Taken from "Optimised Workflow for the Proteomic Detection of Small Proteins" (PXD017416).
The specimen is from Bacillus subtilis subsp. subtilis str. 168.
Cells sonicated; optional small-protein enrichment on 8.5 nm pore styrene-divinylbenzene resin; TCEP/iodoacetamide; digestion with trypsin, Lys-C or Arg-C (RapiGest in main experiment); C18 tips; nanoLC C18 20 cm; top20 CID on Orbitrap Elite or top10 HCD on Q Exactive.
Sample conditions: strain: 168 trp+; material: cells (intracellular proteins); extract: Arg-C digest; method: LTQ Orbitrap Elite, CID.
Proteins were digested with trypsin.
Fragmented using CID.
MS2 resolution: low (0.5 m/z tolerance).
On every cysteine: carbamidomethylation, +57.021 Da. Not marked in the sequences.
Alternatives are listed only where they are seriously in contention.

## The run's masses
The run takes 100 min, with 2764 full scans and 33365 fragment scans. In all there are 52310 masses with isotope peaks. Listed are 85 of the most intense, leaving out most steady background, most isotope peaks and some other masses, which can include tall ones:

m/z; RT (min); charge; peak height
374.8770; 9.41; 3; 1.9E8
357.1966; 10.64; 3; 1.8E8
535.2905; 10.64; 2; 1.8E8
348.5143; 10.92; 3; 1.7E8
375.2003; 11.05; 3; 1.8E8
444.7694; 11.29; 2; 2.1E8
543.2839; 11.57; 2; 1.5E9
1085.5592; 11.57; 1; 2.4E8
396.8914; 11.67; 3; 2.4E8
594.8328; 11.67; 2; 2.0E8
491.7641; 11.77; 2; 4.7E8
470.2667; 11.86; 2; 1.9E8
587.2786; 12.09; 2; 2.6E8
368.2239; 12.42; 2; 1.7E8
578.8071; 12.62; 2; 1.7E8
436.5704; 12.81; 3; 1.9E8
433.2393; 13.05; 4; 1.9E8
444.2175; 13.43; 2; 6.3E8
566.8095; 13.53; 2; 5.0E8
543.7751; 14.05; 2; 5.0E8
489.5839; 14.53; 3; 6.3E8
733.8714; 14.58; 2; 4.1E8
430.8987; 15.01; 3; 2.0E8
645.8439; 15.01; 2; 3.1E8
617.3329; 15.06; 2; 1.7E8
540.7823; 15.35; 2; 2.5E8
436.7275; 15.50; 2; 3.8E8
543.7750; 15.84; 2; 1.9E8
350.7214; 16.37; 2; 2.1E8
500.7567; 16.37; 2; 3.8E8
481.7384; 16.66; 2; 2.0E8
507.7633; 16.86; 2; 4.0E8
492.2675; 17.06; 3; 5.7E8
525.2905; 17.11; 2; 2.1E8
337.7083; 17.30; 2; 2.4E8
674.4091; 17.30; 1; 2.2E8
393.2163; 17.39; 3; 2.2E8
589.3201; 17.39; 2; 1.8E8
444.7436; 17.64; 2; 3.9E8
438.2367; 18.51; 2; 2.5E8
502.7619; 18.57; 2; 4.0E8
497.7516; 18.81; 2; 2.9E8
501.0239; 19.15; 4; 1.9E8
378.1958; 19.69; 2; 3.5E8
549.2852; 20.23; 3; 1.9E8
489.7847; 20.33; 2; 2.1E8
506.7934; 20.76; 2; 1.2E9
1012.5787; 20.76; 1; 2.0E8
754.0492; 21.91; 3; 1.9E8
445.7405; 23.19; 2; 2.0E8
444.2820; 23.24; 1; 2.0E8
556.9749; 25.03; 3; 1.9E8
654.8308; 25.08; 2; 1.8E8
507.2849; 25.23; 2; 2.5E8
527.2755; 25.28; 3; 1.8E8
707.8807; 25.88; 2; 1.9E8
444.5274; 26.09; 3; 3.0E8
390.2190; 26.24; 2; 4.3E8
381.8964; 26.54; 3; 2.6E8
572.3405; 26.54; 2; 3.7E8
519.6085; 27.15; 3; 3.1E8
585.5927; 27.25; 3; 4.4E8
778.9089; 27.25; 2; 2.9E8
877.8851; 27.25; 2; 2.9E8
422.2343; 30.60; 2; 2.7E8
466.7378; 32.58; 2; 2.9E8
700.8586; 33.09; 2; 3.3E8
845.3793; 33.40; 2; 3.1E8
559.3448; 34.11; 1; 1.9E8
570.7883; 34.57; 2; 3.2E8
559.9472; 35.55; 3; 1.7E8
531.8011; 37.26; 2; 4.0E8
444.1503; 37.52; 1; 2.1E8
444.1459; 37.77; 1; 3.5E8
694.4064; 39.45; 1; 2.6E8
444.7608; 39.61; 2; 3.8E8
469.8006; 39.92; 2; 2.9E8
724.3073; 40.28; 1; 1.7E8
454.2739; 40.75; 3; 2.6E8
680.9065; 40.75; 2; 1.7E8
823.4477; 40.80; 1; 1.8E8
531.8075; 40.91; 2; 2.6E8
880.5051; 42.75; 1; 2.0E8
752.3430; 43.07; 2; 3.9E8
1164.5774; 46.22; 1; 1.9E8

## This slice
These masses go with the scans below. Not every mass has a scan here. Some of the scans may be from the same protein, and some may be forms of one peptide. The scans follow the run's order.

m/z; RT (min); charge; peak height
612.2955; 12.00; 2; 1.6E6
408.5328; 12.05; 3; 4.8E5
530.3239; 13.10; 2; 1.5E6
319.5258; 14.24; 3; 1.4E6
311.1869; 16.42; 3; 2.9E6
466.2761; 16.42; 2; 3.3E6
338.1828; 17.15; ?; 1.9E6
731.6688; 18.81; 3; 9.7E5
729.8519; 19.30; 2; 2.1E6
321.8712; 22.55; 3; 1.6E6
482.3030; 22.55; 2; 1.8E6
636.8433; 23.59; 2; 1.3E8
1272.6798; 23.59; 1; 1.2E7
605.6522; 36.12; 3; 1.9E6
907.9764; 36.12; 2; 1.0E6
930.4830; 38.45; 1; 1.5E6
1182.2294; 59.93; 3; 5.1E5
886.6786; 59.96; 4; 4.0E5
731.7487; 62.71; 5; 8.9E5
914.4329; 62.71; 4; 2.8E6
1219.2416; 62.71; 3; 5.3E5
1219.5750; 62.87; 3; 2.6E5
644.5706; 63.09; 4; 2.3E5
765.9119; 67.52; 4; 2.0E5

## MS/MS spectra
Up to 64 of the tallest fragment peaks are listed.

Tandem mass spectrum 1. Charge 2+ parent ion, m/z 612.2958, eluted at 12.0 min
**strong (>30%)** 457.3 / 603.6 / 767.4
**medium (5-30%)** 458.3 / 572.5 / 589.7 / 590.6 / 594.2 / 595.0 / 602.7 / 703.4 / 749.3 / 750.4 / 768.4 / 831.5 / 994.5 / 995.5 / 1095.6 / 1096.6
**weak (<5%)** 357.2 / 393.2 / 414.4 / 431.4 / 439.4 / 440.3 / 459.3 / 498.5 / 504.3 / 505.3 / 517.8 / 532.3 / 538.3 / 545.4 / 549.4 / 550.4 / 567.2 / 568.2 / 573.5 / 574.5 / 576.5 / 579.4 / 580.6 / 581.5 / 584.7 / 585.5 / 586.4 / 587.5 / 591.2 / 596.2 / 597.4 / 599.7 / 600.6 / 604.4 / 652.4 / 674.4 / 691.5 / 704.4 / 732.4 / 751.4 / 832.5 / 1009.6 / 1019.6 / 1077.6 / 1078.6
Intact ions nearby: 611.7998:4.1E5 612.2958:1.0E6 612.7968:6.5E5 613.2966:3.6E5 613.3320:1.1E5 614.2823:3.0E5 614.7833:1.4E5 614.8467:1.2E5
ID: KTYQMDPANR
Confidence: 0.99
Protein: Delta-aminolevulinic acid dehydratase (hemB, P30950)
Annotation: b3 (393.2) | y4-NH3 (440.3) | y4 (457.3) | y4 iso1 (458.3) | b4-NH3 (504.3) | y5 (572.5) | y5 iso1 (573.5) | precursor-H2O^2 (603.6) | b5 (652.4) | y6 (703.4) | y6 iso1 (704.4) | b6-H2O (749.3) | b6-NH3 (750.4) | b6-NH3 iso1 (751.4) | b6 (767.4) | b6 iso1 (768.4) | y7 (831.5) | y7 iso1 (832.5) | y8 (994.5) | y8 iso1 (995.5) | y9-H2O (1077.6) | y9 (1095.6) | y9 iso1 (1096.6)

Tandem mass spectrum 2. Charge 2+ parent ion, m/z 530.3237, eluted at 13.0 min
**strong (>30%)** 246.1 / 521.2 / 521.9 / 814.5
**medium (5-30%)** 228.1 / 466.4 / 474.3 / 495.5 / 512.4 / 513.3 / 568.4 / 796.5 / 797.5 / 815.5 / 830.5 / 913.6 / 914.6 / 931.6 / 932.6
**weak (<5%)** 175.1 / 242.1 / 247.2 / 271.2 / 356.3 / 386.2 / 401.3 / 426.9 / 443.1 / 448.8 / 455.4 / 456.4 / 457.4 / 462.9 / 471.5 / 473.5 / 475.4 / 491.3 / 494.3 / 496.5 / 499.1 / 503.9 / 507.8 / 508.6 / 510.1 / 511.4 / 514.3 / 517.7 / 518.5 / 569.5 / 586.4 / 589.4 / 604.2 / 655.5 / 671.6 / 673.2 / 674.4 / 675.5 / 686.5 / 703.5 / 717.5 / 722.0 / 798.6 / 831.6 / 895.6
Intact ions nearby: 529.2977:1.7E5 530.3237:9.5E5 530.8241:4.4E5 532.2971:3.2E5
ID: KTLKDIDVK
Confidence: 0.99
Protein: Phosphoglycerate kinase (pgk, P40924)
Annotation: y2 (246.1) | y8^2 (466.4) | b4 (471.5) | y4 (474.3) | y4 iso1 (475.4) | precursor-H2O^2 (521.2) | b5-H2O (568.4) | b5 (586.4) | y5 (589.4) | y6 (717.5) | b7-H2O (796.5) | b7 (814.5) | b7 iso1 (815.5) | y7 (830.5) | y7 iso1 (831.6) | b8-H2O (895.6) | b8 (913.6) | y8 (931.6) | y8 iso1 (932.6)

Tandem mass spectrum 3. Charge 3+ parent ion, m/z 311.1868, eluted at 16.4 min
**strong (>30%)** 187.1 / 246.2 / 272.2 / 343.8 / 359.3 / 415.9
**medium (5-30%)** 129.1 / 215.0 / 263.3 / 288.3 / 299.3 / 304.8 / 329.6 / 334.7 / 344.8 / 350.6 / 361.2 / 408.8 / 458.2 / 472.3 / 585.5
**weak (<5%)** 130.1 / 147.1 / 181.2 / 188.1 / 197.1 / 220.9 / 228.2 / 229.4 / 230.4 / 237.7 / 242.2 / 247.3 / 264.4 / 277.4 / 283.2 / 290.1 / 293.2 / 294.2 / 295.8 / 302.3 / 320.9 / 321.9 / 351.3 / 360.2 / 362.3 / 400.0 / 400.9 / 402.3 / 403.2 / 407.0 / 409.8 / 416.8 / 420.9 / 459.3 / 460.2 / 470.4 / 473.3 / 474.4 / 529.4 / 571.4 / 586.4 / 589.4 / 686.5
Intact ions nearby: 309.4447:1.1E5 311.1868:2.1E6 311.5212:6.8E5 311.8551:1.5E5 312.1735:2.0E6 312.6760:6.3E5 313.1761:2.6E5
Relative to scan 2, the neutral mass is about 128.09 Da lighter. Shared peaks include that scan's y2 and y5. Shifted by that mass: that scan's b5 to 458.2 (b4 here).
ID: TLKDIDVK
Confidence: 0.99
Protein: Phosphoglycerate kinase (pgk, P40924)
Annotation: y1-H2O (129.1) | y1 (147.1) | a2 (187.1) | b2-H2O (197.1) | b2 (215.0) | y2-H2O (228.2) | y4^2 (237.7) | y2 (246.2) | b6-H2O^2 (334.7) | b6^2 (343.8) | y6^2 (359.3) | y3 (361.2) | y3 iso1 (362.3) | y7^2 (415.9) | b4 (458.2) | b4 iso1 (459.3) | y5 (589.4)

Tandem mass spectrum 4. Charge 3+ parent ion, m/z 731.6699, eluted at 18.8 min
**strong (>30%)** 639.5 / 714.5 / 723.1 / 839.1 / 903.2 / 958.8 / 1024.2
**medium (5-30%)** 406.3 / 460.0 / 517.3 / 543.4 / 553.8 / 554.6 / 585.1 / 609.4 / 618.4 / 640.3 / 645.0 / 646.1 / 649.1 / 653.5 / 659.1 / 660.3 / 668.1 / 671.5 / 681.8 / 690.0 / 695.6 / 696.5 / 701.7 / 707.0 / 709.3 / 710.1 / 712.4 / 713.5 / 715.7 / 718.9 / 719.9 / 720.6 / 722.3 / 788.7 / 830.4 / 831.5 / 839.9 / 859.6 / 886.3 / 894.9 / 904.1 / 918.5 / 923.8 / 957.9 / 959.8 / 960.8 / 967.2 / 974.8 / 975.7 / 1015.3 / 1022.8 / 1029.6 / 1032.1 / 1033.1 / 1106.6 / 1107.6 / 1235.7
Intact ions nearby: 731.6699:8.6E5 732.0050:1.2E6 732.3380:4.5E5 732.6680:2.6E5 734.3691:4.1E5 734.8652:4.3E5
ID: MEQKTLQVEGMSCQHCVK
Confidence: 0.99
Protein: Copper chaperone CopZ (copZ, O32221)
Annotation: y3 (406.3) | y7^2 (460.0) | b4 (517.3) | y4 (543.4) | b5 or y10^2 (618.4) | y11^2 (668.1) | y5 (671.5) | b6-H2O (713.5) | b6-NH3 (714.5) | b6-NH3 iso1 (715.7) | y12-H2O^2 (723.1) | y13^2 (788.7) | y6 (831.5) | y14^2 (839.1) | b7 (859.6) | y15^2 (903.2) | y7 (918.5) | b8 or y16-NH3^2 (958.8) | y16^2 (967.2) | b16^2 (974.8) | b17^2 (1024.2) | y9 (1106.6) | y9 iso1 (1107.6) | y10 (1235.7)

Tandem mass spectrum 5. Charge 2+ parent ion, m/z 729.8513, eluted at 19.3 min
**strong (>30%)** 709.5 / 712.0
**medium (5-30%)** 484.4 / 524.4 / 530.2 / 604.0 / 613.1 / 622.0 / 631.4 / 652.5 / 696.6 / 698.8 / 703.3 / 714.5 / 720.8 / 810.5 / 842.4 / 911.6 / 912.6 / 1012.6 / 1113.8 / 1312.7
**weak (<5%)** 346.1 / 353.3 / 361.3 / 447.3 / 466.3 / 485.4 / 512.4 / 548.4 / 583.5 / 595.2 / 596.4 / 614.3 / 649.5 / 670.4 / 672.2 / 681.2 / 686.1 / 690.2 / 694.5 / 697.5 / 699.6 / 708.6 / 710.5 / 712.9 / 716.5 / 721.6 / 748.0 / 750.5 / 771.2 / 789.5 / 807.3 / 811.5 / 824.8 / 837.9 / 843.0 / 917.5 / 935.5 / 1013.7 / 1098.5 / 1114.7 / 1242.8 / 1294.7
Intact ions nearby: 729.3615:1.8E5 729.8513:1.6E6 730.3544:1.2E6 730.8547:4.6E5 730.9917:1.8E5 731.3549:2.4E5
ID: SEETTTTGQYTIK
Confidence: 0.99
Protein: Cell wall-binding protein YocH (yocH, O34669)
Annotation: b3 (346.1) | y3 (361.3) | b4 (447.3) | y4 (524.4) | b5-H2O (530.2) | b5 (548.4) | y11-H2O^2 (613.1) | b6-H2O (631.4) | b6 (649.5) | y5 (652.5) | y6 (709.5) | y6 iso1 (710.5) | precursor-H2O^2 (720.8) | b7 (750.5) | y7 (810.5) | y7 iso1 (811.5) | y8 (911.6) | y8 iso1 (912.6) | b9-H2O (917.5) | b9 (935.5) | y9 (1012.6) | y9 iso1 (1013.7) | b10 (1098.5) | y10 (1113.8) | y10 iso1 (1114.7) | y11 (1242.8) | b12-H2O (1294.7) | b12 (1312.7)

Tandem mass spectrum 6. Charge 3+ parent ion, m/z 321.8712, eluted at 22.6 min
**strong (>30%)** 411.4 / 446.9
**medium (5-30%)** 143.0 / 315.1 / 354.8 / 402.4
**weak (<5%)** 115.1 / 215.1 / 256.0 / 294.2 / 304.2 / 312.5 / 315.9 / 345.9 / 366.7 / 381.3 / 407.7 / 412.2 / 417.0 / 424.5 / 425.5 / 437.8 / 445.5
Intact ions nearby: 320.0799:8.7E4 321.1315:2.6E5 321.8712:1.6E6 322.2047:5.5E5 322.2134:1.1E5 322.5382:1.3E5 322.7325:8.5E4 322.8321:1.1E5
ID: AALPTIKHL
Confidence: 0.98
Protein: Phosphoglycerate kinase (pgk, P40924)
Annotation: a2 (115.1) | b2 (143.0) | y6^2 (354.8) | y7-H2O^2 (402.4) | y7^2 (411.4) | b8^2 (417.0) | y8^2 (446.9)

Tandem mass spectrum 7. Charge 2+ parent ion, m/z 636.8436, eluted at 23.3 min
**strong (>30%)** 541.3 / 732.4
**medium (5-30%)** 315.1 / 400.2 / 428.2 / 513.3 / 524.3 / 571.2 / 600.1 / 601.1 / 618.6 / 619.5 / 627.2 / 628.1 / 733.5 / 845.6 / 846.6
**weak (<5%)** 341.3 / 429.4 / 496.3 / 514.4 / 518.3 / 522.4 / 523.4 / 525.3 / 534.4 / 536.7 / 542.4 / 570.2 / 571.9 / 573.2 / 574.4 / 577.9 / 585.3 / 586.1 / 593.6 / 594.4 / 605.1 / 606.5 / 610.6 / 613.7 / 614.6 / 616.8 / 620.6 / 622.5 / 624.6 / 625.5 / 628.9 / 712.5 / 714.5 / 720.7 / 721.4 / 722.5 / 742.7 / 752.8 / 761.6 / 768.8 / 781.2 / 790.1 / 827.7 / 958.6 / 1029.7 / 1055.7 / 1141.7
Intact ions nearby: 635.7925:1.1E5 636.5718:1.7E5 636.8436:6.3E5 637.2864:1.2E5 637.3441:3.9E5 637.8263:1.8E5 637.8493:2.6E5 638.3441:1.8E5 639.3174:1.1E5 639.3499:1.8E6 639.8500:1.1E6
ID: AGADLIITYHAK
Confidence: 0.99
Protein: Delta-aminolevulinic acid dehydratase (hemB, P30950)
Annotation: b4 (315.1) | a5 (400.2) | b5 (428.2) | b5 iso1 (429.4) | a6 (513.3) | y4 (518.3) | b6-H2O (523.4) | b6-NH3 (524.3) | b6-NH3 iso1 (525.3) | b6 (541.3) | b6 iso1 (542.4) | y5 (619.5) | y5 iso1 (620.6) | precursor-H2O^2 (628.1) | y6-H2O (714.5) | y6 (732.4) | y6 iso1 (733.5) | y7 (845.6) | y7 iso1 (846.6) | y8 (958.6)

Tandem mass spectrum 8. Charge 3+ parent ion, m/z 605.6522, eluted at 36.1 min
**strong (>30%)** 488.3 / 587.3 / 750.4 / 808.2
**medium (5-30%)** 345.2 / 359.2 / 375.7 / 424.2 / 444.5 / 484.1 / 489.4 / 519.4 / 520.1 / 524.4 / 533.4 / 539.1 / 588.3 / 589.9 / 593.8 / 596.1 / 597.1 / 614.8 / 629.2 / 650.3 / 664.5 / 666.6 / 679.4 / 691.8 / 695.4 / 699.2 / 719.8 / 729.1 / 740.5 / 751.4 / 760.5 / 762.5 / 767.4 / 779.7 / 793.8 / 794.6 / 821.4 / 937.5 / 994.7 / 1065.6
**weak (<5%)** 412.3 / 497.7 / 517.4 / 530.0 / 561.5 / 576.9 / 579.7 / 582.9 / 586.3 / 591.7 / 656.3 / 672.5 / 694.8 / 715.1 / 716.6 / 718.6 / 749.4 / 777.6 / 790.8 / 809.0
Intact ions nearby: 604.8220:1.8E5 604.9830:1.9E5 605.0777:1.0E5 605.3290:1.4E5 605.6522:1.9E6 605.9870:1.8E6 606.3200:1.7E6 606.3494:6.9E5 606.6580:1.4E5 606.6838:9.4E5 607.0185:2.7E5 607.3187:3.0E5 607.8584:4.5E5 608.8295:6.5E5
ID: SIGPEPWKVAYVEPSR
Confidence: 0.99
Protein: Glycine--tRNA ligase alpha subunit (glyQ, P54380)
Annotation: y3 (359.2) | y4 (488.3) | y4 iso1 (489.4) | y13^3 (520.1) | b10^2 (533.4) | y14^3 (539.1) | y5 (587.3) | y5 iso1 (588.3) | b11^2 (614.8) | b12^2 (664.5) | y11^2 (666.6) | b13^2 (729.1) | y6 (750.4) | y6 iso1 (751.4) | b7 (767.4) | b14^2 (777.6) | y14^2 (808.2) | y7 (821.4) | b9 (994.7) | b10 (1065.6)

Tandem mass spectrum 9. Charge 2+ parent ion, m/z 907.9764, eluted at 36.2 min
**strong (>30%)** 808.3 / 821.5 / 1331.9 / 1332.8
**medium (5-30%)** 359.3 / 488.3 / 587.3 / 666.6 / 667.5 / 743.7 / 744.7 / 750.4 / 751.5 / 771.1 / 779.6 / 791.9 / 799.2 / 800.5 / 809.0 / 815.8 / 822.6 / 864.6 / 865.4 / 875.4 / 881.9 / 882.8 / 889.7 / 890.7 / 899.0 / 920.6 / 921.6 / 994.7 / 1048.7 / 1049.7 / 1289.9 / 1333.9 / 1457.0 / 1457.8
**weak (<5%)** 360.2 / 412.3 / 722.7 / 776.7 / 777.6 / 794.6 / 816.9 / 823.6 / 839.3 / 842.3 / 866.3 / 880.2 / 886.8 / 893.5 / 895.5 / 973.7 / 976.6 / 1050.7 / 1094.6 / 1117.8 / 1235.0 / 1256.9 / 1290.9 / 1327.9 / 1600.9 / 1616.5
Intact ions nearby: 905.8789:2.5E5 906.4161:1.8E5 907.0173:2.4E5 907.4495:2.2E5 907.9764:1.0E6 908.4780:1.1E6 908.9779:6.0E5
Same neutral mass as scan 8, at another charge and at about the same time. Shared peaks include that scan's b9, y3, y4, y5, y6, y7, y11^2 and y14^2.
ID: SIGPEPWKVAYVEPSR
Confidence: 0.99
Protein: Glycine--tRNA ligase alpha subunit (glyQ, P54380)
Annotation: y3 (359.3) | y3 iso1 (360.2) | y4 (488.3) | y5 (587.3) | y11^2 (666.6) | y6 (750.4) | y6 iso1 (751.5) | y13^2 (779.6) | y14^2 (808.3) | y7 (821.5) | y7 iso1 (822.6) | y15^2 (864.6) | b8 (895.5) | precursor-H2O^2 (899.0) | y8 (920.6) | y8 iso1 (921.6) | b9-H2O (976.6) | b9 (994.7) | y9 (1048.7) | y9 iso1 (1049.7) | b12 (1327.9) | y11 (1331.9) | y11 iso1 (1332.8) | b13 (1457.0) | b13 iso1 (1457.8)

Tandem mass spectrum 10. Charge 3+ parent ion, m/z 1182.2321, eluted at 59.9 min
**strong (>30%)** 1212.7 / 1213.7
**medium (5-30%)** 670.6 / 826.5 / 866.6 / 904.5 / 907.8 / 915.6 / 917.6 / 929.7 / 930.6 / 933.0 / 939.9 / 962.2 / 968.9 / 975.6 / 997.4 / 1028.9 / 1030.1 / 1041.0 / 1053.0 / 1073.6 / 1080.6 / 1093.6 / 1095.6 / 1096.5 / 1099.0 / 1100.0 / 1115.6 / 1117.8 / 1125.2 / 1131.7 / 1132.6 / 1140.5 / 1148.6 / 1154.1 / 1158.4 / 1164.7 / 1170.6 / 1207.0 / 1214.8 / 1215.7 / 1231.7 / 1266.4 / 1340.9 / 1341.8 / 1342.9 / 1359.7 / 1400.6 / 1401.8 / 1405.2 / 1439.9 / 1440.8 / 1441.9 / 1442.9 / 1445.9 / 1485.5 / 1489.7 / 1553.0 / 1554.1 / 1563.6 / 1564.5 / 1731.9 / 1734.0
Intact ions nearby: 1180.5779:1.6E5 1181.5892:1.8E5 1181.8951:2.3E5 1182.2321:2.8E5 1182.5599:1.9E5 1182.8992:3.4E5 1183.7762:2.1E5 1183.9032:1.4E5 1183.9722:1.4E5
ID: MEALREAQ[Deamidated]SDVEEGADFLIVKPSLSYMDIMR
Confidence: 0.40
Alternative assignments: MEALREAQSDVEEGADFLIVKPSLSYMDIMR picked at isotope +1, probability 0.30
Protein: Delta-aminolevulinic acid dehydratase (hemB, P30950), if the peptide is right
Annotation for the leading candidate: y7 (915.6) | b8 (930.6) | y18^2 (1028.9) | b10 (1132.6) | y10 (1212.7) | y10 iso1 (1213.7) | b11 (1231.7) | y11 (1340.9) | y11 iso1 (1341.8) | b25^2 (1359.7) | y12 (1439.9) | b13 (1489.7) | y13 (1553.0)

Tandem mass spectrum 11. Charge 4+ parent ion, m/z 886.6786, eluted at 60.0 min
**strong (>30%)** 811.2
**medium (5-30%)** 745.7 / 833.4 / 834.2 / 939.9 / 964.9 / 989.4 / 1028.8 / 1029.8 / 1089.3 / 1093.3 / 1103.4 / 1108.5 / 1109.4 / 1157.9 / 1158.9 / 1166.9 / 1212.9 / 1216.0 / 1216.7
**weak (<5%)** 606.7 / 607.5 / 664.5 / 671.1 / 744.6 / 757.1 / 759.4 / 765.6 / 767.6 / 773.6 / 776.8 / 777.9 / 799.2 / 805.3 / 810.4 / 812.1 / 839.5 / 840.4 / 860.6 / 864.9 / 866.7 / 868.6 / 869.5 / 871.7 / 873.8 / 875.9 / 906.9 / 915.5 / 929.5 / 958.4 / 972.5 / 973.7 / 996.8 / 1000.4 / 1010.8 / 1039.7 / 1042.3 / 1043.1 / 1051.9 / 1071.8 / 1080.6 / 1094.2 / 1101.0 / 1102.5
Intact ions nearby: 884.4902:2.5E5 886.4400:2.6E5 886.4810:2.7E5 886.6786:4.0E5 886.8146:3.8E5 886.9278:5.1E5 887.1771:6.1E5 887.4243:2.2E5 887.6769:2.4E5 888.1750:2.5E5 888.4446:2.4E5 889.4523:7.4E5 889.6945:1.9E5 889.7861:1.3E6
ID: MEALREAQSDVEEGADFLIVKPSLSYMDIMR
Confidence: 0.99
Protein: Delta-aminolevulinic acid dehydratase (hemB, P30950)
Annotation: b8 (929.5) | y16^2 (964.9) | y18^2 (1028.8) | y19^2 (1093.3) | y20^2 or b21-H2O^2 (1157.9)

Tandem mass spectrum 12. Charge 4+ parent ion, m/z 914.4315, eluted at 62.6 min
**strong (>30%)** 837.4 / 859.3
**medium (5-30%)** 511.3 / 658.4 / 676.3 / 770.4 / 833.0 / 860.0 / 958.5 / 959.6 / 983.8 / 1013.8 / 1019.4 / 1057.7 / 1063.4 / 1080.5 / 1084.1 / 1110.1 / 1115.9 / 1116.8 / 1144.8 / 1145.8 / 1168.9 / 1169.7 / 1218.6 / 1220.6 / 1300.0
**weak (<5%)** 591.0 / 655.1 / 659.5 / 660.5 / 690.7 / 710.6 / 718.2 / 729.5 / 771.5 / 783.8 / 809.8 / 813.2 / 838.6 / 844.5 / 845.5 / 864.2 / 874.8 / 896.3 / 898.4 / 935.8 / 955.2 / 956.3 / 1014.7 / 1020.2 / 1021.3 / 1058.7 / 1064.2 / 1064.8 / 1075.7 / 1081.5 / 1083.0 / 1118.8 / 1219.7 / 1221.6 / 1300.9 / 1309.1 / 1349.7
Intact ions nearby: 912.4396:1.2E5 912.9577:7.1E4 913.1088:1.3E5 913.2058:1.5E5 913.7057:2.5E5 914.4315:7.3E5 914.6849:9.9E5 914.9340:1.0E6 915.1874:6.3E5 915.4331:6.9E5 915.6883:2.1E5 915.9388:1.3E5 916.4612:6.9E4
ID: FYPGEEKNDPELAKAFAELADVYVNDAFGAAHR
Confidence: 0.99
Protein: Phosphoglycerate kinase (pgk, P40924)
Annotation: y5 (511.3) | y6 (658.4) | y6 iso1 (659.5) | y7 (729.5) | y8 (844.5) | y24^3 (859.3) | y9 (958.5) | y9 iso1 (959.6) | y19^2 or b18^2 (1019.4) | y10 (1057.7) | y10 iso1 (1058.7) | b9-NH3 (1063.4) | b19^2 (1075.7) | b9 (1080.5) | b9 iso1 (1081.5) | y31^3 (1115.9) | y21^2 (1118.8) | b21^2 (1168.9) | y11 (1220.6) | y11 iso1 (1221.6)

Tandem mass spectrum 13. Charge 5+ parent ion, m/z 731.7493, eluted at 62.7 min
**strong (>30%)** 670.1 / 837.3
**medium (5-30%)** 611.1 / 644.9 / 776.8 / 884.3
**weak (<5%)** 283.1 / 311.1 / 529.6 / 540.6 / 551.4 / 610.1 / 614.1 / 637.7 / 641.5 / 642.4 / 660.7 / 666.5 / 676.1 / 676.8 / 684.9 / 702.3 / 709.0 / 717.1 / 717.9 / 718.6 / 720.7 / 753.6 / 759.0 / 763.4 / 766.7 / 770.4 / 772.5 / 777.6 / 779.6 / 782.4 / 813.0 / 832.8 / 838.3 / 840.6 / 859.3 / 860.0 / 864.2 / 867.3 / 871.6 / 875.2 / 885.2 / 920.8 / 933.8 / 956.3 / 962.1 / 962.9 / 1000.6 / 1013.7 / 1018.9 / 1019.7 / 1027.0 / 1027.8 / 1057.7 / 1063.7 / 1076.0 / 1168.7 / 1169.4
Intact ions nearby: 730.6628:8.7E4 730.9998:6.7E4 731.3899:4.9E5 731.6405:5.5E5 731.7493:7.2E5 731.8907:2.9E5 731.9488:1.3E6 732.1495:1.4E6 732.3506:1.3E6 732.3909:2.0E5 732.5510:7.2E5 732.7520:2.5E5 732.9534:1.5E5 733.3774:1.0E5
ID: FYPGEEKNDPELAKAFAELADVYVNDAFGAAHR
Confidence: 0.90
Protein: Phosphoglycerate kinase (pgk, P40924)
Annotation: a2 (283.1) | y11^2 (611.1) | b11-H2O^2 (644.9) | y13^2 (717.9) | y14^2 (753.6) | y24^3 (859.3)

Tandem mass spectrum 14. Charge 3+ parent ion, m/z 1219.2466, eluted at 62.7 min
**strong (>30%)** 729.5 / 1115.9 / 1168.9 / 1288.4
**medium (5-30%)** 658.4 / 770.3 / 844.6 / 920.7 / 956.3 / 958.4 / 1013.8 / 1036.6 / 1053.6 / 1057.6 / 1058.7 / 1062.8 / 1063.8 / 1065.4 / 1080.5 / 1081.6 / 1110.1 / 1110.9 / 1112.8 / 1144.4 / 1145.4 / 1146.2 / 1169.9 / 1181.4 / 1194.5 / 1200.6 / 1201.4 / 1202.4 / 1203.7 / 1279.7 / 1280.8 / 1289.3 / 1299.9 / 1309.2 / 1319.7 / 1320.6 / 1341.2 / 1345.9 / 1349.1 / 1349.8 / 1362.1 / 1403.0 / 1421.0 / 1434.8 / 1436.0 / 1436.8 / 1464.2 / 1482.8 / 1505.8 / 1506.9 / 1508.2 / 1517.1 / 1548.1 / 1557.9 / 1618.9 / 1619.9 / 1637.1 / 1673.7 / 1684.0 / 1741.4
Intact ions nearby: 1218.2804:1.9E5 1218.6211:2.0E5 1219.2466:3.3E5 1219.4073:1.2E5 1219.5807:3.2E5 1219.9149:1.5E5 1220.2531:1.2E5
Relative to scan 12, the neutral mass is about 1.02 Da heavier. Shared peaks include that scan's b21^2, y6, y7, y8, y9 and y10.
ID: FYPGEEKN[Deamidated]DPELAKAFAELADVYVNDAFGAAHR
Confidence: 0.70
Protein: Phosphoglycerate kinase (pgk, P40924), if the peptide is right
Annotation: y6 (658.4) | y7 (729.5) | y8 (844.6) | y9 (958.4) | y10 (1057.6) | y10 iso1 (1058.7) | b31^3 or y31^3 (1115.9) | b21^2 (1168.9) | y11-NH3 (1203.7) | y24^2 (1288.4) | y12 (1319.7) | y12 iso1 (1320.6) | y25^2 (1345.9) | b24^2 (1349.8) | y13 (1434.8) | b26^2 (1464.2) | y14 (1505.8) | y14 iso1 (1506.9) | y15 (1618.9) | y31^2 (1673.7) | b32^2 (1741.4)

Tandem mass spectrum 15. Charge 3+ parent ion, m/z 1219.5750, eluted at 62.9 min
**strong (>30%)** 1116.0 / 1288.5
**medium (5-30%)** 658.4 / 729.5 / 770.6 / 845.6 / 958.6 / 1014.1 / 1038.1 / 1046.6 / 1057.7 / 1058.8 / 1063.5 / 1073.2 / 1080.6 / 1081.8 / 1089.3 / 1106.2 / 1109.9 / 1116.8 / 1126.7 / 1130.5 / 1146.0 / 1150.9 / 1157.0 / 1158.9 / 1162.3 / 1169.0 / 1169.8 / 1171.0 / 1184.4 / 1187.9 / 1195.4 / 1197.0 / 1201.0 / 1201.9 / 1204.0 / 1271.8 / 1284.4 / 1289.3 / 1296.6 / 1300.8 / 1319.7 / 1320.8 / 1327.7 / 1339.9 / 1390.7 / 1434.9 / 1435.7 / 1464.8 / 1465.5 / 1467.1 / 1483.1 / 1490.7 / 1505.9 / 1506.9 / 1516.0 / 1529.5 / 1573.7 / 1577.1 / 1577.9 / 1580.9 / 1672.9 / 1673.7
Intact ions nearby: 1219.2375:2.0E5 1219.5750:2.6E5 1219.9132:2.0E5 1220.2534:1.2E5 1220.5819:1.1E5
ID: FYPGEEKNDPELAKAFAELADVYVNDAFGAAHR picked at isotope +2
Confidence: 0.70
Alternative assignments: FYPGEEKNDPELAKAFAELADVYVN[Deamidated]DAFGAAHR picked at isotope +1, probability 0.10; FYPGEEKN[Deamidated]DPELAKAFAELADVYVNDAFGAAHR picked at isotope +1, probability 0.05
Either deamidation, or the instrument picked a heavier isotope.
Protein: Phosphoglycerate kinase (pgk, P40924)
Annotation for the leading candidate: y6 (658.4) | y7 (729.5) | b15^2 (845.6) | y9 (958.6) | y10 (1057.7) | y10 iso1 (1058.8) | b9 (1080.6) | b9 iso1 (1081.8) | y31^3 (1116.0) | b21^2 (1169.0) | y24^2 (1288.5) | y12 (1319.7) | y12 iso1 (1320.8) | y13 (1434.9) | y13 iso1 (1435.7) | y27^2 (1467.1) | y14 (1505.9) | y14 iso1 (1506.9)

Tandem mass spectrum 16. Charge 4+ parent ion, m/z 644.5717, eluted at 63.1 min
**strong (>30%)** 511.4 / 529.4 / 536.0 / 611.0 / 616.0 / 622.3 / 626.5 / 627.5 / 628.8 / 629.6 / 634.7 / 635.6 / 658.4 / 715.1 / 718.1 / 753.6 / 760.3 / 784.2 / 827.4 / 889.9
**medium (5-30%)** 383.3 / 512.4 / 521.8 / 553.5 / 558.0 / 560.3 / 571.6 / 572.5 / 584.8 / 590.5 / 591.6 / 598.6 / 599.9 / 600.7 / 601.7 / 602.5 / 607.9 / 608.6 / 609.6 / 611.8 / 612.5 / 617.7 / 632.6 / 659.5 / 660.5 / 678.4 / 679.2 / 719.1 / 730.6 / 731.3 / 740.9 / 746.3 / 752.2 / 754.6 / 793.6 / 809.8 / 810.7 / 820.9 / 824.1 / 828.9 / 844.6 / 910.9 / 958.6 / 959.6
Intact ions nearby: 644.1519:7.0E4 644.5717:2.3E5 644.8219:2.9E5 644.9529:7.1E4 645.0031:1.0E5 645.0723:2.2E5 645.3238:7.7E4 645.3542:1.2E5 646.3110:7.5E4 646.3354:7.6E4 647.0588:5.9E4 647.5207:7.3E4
Against scan 12, this peptide measures about 1079.44 Da lighter. Shared peaks include scan 12's y5, y6, y8 and y9. Shifted by that mass, divided by the ion's charge: scan 12's b19^2 to 536.0 (b10^2 here), b21^2 to 628.8 (b12^2 here).
ID: PELAKAFAELADVYVNDAFGAAHR
Confidence: 0.99
Protein: Phosphoglycerate kinase (pgk, P40924)
Annotation: y3 (383.3) | y5 (511.4) | y5 iso1 (512.4) | b10^2 (536.0) | b11^2 (571.6) | y11^2 (611.0) | b12^2 (628.8) | y6 (658.4) | y6 iso1 (659.5) | y12^2 (660.5) | b13^2 (678.4) | y13^2 (718.1) | y14^2 (753.6) | b14^2 (760.3) | y22^3 (784.2) | b15^2 or y15^2 (809.8) | y8 (844.6) | y9 (958.6) | b18^2 (959.6)

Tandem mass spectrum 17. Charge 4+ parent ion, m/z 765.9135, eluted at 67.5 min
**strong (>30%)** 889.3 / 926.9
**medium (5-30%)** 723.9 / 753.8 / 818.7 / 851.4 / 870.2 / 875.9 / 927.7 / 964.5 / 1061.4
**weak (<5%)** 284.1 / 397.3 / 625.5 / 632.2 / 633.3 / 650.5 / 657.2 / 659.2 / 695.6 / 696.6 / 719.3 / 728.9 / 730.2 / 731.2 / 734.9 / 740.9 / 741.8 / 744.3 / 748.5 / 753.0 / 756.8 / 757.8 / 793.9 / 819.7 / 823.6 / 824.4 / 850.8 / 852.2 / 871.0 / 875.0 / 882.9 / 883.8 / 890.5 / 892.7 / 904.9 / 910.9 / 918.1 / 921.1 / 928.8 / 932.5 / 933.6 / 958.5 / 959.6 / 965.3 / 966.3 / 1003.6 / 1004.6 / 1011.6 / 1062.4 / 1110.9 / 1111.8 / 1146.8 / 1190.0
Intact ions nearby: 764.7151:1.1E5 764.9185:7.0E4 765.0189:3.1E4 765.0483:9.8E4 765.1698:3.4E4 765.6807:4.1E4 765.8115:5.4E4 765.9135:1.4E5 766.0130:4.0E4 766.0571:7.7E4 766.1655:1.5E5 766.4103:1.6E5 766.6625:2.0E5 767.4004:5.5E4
ID: VAILGGGDSAVDWALMLEPIAKEVSIIHR
Confidence: 0.99
Protein: Ferredoxin--NADP reductase 2 (yumC, O05268)
Annotation: b3 (284.1) | b4 (397.3) | y5 (625.5) | y24^3 (870.2) | y15^2 (875.0) | y26^3 (926.9) | y8-NH3 or y27^3 (964.5) | y17^2 (1003.6)

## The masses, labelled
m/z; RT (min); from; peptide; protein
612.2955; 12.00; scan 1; KTYQMDPANR; hemB
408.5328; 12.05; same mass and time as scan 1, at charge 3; KTYQMDPANR; hemB
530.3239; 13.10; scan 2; KTLKDIDVK; pgk
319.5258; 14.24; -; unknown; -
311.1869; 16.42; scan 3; TLKDIDVK; pgk
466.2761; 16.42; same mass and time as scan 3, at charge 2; TLKDIDVK; pgk
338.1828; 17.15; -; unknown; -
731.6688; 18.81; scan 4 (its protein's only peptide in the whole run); MEQKTLQVEGMSCQHCVK; copZ (rests on one peptide)
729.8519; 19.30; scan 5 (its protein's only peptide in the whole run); SEETTTTGQYTIK; yocH (rests on one peptide)
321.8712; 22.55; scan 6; AALPTIKHL; pgk
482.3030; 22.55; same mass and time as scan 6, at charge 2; AALPTIKHL; pgk
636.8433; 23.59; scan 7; AGADLIITYHAK; hemB
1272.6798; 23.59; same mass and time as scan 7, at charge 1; AGADLIITYHAK; hemB
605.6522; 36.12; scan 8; SIGPEPWKVAYVEPSR; glyQ
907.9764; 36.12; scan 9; SIGPEPWKVAYVEPSR; glyQ
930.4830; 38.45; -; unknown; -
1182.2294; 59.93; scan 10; MEALREAQ[Deamidated]SDVEEGADFLIVKPSLSYMDIMR (only a guess); hemB, if the peptide is right
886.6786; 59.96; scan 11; MEALREAQSDVEEGADFLIVKPSLSYMDIMR; hemB
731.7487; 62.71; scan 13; FYPGEEKNDPELAKAFAELADVYVNDAFGAAHR; pgk
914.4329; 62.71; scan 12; FYPGEEKNDPELAKAFAELADVYVNDAFGAAHR; pgk
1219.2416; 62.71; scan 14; FYPGEEKN[Deamidated]DPELAKAFAELADVYVNDAFGAAHR (uncertain); pgk, if the peptide is right
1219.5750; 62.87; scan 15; FYPGEEKNDPELAKAFAELADVYVNDAFGAAHR picked at isotope +2 (uncertain); pgk
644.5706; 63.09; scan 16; PELAKAFAELADVYVNDAFGAAHR; pgk
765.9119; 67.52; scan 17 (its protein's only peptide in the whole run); VAILGGGDSAVDWALMLEPIAKEVSIIHR; yumC (rests on one peptide)

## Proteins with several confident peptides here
- Scans 1, 7 and 11: 3 peptides of Delta-aminolevulinic acid dehydratase (hemB, P30950). These scans cover residues 218-258 and 305-316 of its 324 residues. Scan 10 may belong here too.
- Scans 2, 3, 6, 12, 13, 15 and 16: 5 peptides of Phosphoglycerate kinase (pgk, P40924). These scans cover residues 4-12, 39-47 and 119-151 of its 394 residues. Scan 14 may belong here too.